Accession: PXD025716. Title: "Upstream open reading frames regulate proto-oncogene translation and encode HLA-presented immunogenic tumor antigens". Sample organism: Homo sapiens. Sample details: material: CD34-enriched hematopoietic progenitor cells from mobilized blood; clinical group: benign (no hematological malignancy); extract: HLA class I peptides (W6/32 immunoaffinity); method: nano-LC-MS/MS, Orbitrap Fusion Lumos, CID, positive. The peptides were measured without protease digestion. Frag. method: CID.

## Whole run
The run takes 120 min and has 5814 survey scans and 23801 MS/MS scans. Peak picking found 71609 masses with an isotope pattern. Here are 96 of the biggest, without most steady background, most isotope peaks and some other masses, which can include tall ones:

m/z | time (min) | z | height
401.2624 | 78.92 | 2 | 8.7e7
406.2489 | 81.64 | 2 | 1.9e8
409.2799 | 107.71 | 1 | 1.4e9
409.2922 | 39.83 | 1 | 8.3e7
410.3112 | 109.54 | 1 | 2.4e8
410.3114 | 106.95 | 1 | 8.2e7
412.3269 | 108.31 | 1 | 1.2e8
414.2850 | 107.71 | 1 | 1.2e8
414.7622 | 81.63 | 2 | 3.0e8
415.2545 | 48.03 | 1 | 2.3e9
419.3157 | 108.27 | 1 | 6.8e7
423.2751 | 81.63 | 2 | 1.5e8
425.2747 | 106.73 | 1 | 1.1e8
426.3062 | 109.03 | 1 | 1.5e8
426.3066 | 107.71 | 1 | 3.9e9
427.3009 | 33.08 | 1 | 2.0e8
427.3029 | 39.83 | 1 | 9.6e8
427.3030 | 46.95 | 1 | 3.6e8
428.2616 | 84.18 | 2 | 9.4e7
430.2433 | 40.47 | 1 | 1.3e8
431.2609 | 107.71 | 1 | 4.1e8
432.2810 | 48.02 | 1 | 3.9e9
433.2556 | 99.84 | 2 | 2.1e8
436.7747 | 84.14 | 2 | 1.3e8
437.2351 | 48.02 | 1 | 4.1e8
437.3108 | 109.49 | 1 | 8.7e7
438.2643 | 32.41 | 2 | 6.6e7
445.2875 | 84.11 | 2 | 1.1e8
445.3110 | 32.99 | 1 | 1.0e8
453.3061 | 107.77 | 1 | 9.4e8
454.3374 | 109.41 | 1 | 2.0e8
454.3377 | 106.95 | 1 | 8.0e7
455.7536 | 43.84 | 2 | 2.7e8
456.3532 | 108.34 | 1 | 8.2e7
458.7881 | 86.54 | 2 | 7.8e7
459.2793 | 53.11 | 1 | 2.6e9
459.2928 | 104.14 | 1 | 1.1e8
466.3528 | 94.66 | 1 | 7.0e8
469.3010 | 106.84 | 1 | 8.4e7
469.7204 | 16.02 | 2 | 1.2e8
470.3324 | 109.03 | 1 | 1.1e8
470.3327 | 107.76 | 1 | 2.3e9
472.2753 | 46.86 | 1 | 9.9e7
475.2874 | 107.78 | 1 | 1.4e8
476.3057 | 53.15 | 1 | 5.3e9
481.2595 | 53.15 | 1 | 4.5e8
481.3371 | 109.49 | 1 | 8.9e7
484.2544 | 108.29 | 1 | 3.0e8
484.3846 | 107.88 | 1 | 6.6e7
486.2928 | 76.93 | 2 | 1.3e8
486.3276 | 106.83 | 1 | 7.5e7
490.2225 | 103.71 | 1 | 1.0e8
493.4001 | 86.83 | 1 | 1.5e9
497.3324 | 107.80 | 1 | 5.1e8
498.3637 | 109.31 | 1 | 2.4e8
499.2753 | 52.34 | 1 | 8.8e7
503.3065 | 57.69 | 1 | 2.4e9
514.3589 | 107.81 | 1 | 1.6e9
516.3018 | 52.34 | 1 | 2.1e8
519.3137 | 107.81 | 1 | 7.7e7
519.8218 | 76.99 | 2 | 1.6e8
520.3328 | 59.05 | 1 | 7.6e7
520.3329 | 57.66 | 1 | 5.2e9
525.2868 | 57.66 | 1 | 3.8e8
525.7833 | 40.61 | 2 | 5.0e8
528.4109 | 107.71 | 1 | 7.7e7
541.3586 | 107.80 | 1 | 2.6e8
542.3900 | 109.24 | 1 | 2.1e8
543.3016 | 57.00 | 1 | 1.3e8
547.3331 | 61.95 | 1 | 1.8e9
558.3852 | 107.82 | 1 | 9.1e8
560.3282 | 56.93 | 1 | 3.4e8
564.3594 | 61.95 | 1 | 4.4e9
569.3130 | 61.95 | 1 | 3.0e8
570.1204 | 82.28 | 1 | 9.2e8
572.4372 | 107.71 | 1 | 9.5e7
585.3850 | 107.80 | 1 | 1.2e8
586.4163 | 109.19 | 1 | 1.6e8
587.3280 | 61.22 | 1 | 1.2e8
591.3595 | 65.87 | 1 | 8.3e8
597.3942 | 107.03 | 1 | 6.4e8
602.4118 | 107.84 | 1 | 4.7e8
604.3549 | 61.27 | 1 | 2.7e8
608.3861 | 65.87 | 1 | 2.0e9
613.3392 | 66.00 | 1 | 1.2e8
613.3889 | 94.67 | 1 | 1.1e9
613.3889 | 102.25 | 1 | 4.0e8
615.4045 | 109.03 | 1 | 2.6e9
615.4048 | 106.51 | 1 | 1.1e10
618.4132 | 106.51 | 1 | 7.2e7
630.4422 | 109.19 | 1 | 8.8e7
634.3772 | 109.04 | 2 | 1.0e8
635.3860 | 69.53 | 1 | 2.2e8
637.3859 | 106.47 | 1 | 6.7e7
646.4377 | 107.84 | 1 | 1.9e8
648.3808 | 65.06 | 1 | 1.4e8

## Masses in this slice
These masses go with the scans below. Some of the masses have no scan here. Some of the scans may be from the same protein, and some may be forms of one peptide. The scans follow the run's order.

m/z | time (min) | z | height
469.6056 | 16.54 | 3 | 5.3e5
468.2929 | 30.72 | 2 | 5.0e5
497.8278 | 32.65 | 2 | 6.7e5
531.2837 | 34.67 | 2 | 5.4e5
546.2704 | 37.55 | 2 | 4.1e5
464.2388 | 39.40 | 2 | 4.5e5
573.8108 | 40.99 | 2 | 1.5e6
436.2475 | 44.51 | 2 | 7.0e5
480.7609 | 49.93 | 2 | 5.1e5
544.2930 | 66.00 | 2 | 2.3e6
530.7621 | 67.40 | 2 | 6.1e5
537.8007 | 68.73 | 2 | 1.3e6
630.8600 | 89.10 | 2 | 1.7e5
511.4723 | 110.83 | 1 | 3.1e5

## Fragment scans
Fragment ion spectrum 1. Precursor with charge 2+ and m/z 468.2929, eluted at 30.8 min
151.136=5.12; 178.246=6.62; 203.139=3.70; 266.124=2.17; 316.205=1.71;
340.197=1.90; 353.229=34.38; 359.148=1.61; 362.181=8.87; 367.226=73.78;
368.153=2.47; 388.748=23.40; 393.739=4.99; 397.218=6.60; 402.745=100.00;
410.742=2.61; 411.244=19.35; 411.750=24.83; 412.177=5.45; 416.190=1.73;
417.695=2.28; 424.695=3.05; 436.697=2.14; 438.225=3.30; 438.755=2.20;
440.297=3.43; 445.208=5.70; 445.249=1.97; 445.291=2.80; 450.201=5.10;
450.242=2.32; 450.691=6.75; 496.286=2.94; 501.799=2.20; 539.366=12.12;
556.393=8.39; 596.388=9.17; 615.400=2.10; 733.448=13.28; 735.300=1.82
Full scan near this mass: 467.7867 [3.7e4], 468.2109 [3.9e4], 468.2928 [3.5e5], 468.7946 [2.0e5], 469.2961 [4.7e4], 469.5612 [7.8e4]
Matched peaks: 402.75 b(8)++, 367.23 b(7)++, 733.45 b(7), 539.37 b(5), 596.39 b(6), 397.22 y(4), 393.74 b(8)-H2O++, 203.14 y(2), 440.30 b(4), 496.29 y(5), 266.12 int. GHA, 340.20 y(3)
Putative peptide: GRILVGHAL
Posterior probability: 0.99
Close rivals: none
Protein: RNA exonuclease 4 (REXO4, Q9GZR2)

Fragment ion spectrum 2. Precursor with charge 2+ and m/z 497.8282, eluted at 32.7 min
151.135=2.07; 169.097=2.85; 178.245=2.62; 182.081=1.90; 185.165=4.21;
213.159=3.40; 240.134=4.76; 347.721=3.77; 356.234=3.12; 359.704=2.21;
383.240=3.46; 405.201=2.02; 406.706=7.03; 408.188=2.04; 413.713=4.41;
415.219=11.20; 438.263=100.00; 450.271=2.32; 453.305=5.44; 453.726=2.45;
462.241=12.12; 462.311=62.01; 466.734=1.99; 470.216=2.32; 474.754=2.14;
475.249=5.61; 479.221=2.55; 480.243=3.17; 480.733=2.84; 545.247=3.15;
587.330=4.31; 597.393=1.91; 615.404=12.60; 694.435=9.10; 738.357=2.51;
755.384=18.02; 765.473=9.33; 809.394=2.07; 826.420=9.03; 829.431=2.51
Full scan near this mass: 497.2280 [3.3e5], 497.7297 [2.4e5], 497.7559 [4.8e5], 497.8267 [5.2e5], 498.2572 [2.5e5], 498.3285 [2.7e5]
Matched peaks: 765.47 y(7)-NH3, 694.44 y(6)-NH3, 453.31 b(8)++, 185.17 a(2), 347.72 y(6)-NH3++, 383.24 y(7)-NH3++, 213.16 b(2), 356.23 y(6)++, 597.39 y(5)-NH3
Putative peptide: VLAPRVLRA
Posterior probability: 0.70
Close rivals: something unlisted - 0.30
Protein: Reticulocalbin-1 (RCN1, Q15293), if the peptide is right
Probably mixed in: APAPIHNQF, charge 2, m/z 497.76; its peaks: 169.10 b(2), 240.13 b(3), 408.19 y(3), 450.27 b(5), 545.25 y(4), 587.33 b(6), 755.38 y(6), 826.42 y(7), 829.43 b(8)

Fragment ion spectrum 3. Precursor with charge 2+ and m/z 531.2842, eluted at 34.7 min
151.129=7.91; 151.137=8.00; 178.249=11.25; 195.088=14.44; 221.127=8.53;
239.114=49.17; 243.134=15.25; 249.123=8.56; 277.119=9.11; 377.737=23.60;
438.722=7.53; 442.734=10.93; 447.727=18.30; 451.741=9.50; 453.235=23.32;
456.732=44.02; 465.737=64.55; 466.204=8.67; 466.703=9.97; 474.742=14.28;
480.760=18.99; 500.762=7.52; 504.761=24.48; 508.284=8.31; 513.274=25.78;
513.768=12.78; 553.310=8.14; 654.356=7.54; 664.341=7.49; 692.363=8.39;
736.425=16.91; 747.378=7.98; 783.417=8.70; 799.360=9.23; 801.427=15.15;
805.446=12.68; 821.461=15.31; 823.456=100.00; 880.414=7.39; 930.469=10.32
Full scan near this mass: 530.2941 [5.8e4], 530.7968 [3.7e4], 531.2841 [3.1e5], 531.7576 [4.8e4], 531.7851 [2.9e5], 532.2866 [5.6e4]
Matched peaks: 823.46 y(7), 465.74 b(8)++, 239.11 b(2), 456.73 b(8)-H2O++, 480.76 y(8)++, 736.43 y(6), 243.13 y(2)-H2O, 801.43 b(7), 805.45 y(7)-H2O, 930.47 b(8), 277.12 int. FE, 783.42 b(7)-H2O, 249.12 int. TF, 221.13 int. TF-CO, 553.31 b(5), 654.36 b(6)
Putative peptide: THSKVTFEI
Posterior probability: 0.99
Close rivals: none
Protein: Lipopolysaccharide-responsive and beige-like anchor protein (LRBA, P50851)

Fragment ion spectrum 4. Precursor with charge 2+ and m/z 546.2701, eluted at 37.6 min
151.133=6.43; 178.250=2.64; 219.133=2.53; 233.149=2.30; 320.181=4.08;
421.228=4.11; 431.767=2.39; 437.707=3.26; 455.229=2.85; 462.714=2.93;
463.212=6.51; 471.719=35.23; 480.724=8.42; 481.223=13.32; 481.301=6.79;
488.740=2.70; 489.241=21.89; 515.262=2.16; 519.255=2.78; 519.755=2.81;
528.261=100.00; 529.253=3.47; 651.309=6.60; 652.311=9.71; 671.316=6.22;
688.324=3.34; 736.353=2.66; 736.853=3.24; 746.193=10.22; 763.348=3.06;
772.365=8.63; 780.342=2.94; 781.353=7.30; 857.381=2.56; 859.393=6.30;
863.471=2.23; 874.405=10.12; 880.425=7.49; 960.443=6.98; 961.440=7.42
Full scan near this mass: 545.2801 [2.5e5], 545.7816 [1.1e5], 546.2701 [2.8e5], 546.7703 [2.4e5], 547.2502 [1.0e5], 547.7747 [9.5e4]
Matched peaks: 471.72 b(8)-H2O++, 772.37 b(6), 480.72 b(8)++, 961.44 b(8) isotope, 960.44 b(8), 859.39 b(7), 671.32 b(5), 421.23 y(4), 320.18 y(3), 233.15 y(2)
Putative peptide: HLQEYTSTL
Posterior probability: 0.98
Close rivals: none
Protein: SAM domain-containing protein SAMSN-1 (SAMSN1, Q9NSI8)

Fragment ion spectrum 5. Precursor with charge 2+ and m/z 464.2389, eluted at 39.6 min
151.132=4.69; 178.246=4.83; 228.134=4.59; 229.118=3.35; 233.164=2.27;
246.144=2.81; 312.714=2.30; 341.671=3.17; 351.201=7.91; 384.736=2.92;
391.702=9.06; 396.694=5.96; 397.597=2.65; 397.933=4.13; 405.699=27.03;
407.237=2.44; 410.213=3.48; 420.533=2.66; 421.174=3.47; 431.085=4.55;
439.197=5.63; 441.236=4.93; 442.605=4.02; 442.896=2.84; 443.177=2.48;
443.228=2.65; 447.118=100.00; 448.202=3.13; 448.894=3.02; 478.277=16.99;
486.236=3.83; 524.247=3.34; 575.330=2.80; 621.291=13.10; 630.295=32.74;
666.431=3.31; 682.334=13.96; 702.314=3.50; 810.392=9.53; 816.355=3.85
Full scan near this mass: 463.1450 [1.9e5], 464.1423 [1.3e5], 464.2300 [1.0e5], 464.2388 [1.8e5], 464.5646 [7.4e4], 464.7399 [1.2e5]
Matched peaks: 405.70 b(8)++, 682.33 b(7), 810.39 b(8), 396.69 b(8)-H2O++, 228.13 y(2)-H2O, 229.12 y(2)-NH3, 341.67 b(7)++, 246.14 y(2)
Putative peptide: MHSIGGVQV
Posterior probability: 0.90
Close rivals: none
Protein: Lipopolysaccharide-responsive and beige-like anchor protein (LRBA, P50851)

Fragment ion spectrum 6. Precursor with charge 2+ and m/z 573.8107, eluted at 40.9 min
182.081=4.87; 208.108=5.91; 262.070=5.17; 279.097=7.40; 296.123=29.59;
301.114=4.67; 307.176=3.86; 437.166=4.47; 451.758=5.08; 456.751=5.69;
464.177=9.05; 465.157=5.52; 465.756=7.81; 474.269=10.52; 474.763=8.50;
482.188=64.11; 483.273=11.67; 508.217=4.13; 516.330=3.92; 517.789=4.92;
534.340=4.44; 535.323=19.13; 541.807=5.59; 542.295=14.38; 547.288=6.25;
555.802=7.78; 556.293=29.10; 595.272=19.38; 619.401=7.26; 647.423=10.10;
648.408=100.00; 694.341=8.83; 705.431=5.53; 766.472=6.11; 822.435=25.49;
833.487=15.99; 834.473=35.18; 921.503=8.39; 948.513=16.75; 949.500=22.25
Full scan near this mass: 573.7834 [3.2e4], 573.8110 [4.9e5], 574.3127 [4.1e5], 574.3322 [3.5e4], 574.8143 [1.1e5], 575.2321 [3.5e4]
Matched peaks: 648.41 b(6)-NH3, 482.19 y(4), 834.47 b(8)-NH3, 296.12 y(2), 822.44 y(7), 595.27 y(5), 535.32 b(5)-NH3, 948.51 b(9)-NH3, 833.49 b(8)-H2O, 483.27 b(9)++, 474.27 b(9)-H2O++, 647.42 b(6)-H2O, 464.18 y(4)-H2O, 694.34 y(6), 474.76 b(9)-NH3++, 921.50 y(8), 279.10 y(2)-NH3, 208.11 b(2)-H2O, 705.43 b(7)-NH3, 465.16 y(4)-NH3, 182.08 y(1), 301.11 int. GEN, 534.34 b(5)-H2O, 307.18 b(3)-H2O
Putative peptide: QPVKVLGENY
Posterior probability: 0.99
Close rivals: none
Protein: 116 kDa U5 small nuclear ribonucleoprotein component (EFTUD2, Q15029)

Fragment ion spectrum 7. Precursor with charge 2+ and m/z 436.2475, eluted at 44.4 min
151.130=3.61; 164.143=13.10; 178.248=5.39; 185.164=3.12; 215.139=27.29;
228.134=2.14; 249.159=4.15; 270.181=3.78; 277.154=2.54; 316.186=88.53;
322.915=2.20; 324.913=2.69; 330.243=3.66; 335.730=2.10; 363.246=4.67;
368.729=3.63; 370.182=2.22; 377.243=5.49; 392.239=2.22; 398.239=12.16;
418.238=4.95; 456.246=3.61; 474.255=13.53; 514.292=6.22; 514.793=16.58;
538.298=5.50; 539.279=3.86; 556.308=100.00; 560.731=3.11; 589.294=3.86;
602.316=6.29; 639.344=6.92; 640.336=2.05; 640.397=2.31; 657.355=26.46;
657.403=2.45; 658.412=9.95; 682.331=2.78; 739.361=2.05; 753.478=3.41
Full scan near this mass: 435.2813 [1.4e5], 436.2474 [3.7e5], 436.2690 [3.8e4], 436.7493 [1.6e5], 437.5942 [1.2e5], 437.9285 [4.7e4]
Matched peaks: 556.31 b(6), 316.19 y(3), 215.14 y(2), 657.36 b(7), 474.26 y(5), 398.24 b(4), 639.34 b(7)-H2O, 602.32 y(6), 538.30 b(6)-H2O, 539.28 b(6)-NH3, 270.18 b(3), 456.25 y(5)-H2O, 228.13 int. VQ
Putative peptide: GLVQGTTPV
Posterior probability: 0.99
Close rivals: none
Protein: D-3-phosphoglycerate dehydrogenase (PHGDH, O43175)

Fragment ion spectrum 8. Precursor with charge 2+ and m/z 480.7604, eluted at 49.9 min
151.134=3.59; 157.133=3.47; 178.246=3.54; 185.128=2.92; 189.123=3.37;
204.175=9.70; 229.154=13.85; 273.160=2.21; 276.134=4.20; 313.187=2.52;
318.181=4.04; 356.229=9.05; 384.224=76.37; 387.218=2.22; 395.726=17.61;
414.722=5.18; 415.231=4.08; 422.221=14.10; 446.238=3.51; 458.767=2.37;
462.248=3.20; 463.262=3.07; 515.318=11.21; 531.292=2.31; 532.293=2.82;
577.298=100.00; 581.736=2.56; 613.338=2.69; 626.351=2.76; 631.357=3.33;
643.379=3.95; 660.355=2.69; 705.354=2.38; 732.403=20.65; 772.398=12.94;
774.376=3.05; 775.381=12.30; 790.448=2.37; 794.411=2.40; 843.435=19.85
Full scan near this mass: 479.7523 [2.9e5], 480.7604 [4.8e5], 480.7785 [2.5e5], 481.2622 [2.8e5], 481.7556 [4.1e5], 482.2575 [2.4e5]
Matched peaks: 577.30 y(5), 384.22 b(5), 843.44 b(9), 772.40 b(8), 356.23 a(5), 157.13 a(2), 189.12 y(2), 463.26 b(6)-H2O, 185.13 b(2), 313.19 b(4), 705.35 y(7)
Putative peptide: ALAGAPYQAV
Posterior probability: 0.99
Close rivals: none
Protein: D-3-phosphoglycerate dehydrogenase (PHGDH, O43175)
Probably mixed in: GLFQGKTPL, charge 2, m/z 480.78; its peaks: 229.15 y(2), 318.18 b(3), 446.24 b(4), 515.32 y(5), 631.36 b(6), 643.38 y(6), 732.40 b(7), 790.45 y(7)

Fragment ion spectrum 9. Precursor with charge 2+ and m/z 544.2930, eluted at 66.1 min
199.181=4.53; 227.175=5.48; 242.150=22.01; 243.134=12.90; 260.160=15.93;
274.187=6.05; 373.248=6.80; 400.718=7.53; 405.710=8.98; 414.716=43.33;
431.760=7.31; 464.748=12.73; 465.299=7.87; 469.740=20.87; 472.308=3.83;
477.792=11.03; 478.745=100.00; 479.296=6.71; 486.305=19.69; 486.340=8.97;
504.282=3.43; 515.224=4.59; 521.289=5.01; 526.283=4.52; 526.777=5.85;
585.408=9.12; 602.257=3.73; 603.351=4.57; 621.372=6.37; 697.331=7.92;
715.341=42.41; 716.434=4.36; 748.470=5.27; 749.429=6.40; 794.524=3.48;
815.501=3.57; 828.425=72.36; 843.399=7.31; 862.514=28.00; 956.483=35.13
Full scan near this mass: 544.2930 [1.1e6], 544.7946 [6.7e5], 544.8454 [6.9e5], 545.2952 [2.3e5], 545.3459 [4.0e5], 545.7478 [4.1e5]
Matched peaks: 478.75 b(8)++, 828.43 b(7), 414.72 b(7)++, 715.34 b(6), 956.48 b(8), 242.15 y(2)-H2O, 469.74 b(8)-H2O++, 260.16 y(2), 243.13 y(2)-NH3, 405.71 b(7)-H2O++, 697.33 b(6)-H2O, 373.25 y(3), 515.22 b(4), 602.26 b(5)
Putative peptide: YHVDSLLQL
Posterior probability: 0.99
Close rivals: none
Protein: Ribosome quality control complex subunit TCF25 (TCF25, Q9BQ70)
Probably mixed in: ILNYVLVRV, charge 2, m/z 544.85; its peaks: 227.18 b(2), 274.19 y(2), 486.34 y(4), 504.28 b(4), 585.41 y(5), 603.35 b(5), 716.43 b(6), 748.47 y(6), 815.50 b(7), 862.51 y(7)

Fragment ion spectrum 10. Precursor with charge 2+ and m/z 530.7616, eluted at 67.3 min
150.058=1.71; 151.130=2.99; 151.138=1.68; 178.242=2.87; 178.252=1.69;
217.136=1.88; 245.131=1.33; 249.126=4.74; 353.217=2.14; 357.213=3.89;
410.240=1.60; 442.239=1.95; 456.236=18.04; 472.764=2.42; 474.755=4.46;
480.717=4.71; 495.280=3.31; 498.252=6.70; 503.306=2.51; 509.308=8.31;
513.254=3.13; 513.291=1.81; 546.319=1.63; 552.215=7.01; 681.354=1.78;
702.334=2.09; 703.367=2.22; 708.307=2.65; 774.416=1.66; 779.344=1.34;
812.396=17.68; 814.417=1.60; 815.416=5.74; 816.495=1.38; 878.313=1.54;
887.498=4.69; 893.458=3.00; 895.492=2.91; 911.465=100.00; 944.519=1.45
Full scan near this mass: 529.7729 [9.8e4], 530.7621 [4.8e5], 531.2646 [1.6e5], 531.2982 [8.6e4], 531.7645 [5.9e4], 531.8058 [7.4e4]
Matched peaks: 911.47 b(10), 812.40 b(9), 509.31 b(6), 552.22 y(5), 249.13 y(2), 893.46 b(10)-H2O, 708.31 y(7), 353.22 b(4), 681.35 b(8), 150.06 y(1), 410.24 b(5), 779.34 y(8)
Putative peptide: LPAAGVGDMVM
Posterior probability: 0.99
Close rivals: none
Protein: Large ribosomal subunit protein uL14 (RPL23, P62829)

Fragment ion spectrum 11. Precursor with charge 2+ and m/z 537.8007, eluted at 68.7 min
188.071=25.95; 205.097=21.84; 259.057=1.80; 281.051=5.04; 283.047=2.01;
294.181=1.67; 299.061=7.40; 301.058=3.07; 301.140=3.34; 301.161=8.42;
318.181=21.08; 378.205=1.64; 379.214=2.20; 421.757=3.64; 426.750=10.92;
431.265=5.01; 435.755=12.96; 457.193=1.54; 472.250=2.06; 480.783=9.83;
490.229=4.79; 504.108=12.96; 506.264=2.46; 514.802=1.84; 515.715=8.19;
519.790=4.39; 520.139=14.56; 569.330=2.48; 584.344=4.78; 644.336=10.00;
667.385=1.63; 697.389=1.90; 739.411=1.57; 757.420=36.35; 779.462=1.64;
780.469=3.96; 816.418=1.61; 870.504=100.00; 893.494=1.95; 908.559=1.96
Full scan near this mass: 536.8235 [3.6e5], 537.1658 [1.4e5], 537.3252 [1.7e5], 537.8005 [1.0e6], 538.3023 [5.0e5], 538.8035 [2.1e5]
Matched peaks: 870.50 b(8), 757.42 b(7), 205.10 y(1), 318.18 y(2), 435.76 b(8)++, 426.75 b(8)-H2O++, 644.34 b(6), 431.27 y(3), 379.21 b(7)++, 739.41 b(7)-H2O
Putative peptide: SRDATLLLW
Posterior probability: 0.90
Close rivals: none
Protein: Lipopolysaccharide-responsive and beige-like anchor protein (LRBA, P50851) (or a close relative)

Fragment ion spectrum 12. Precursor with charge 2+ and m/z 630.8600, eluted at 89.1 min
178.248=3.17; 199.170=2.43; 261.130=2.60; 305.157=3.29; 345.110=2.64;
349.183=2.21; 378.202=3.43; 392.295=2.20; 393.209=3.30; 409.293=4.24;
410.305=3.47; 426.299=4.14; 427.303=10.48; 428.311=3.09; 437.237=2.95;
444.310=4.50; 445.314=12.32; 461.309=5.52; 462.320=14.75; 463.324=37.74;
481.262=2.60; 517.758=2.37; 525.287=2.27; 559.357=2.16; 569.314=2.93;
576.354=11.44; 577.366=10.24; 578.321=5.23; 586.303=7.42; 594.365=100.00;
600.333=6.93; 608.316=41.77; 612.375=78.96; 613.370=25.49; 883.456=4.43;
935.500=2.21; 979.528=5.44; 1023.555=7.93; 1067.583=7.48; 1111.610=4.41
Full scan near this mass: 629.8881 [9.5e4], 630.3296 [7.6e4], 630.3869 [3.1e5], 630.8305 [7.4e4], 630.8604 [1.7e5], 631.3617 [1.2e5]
Matched peaks: no ion series assigned
Putative peptide: no reliable match

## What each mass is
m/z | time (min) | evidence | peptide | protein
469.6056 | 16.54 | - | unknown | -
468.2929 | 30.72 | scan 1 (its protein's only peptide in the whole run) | GRILVGHAL | REXO4 (rests on one peptide)
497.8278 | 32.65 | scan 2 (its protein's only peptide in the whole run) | VLAPRVLRA (uncertain) | RCN1, if the peptide is right (rests on one peptide)
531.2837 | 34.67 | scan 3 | THSKVTFEI | LRBA
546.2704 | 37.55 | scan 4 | HLQEYTSTL | SAMSN1
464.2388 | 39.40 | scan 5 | MHSIGGVQV | LRBA
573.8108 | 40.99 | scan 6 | QPVKVLGENY | EFTUD2
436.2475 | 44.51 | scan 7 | GLVQGTTPV | PHGDH
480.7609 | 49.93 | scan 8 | ALAGAPYQAV | PHGDH
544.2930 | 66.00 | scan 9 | YHVDSLLQL | TCF25
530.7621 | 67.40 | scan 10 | LPAAGVGDMVM | RPL23
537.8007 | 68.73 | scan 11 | SRDATLLLW | LRBA (or a close relative)
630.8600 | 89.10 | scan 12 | unknown | -
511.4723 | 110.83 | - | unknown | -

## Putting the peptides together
- Scans 3, 5 and 11: 3 peptides of Lipopolysaccharide-responsive and beige-like anchor protein (LRBA, P50851). These scans cover residues 467-475, 919-927 and 2661-2669 of its 2863 residues. 1 of the peptides could also come from a close relative.
- Scans 7 and 8: 2 peptides of D-3-phosphoglycerate dehydrogenase (PHGDH, O43175). These scans cover residues 426-444 of its 533 residues.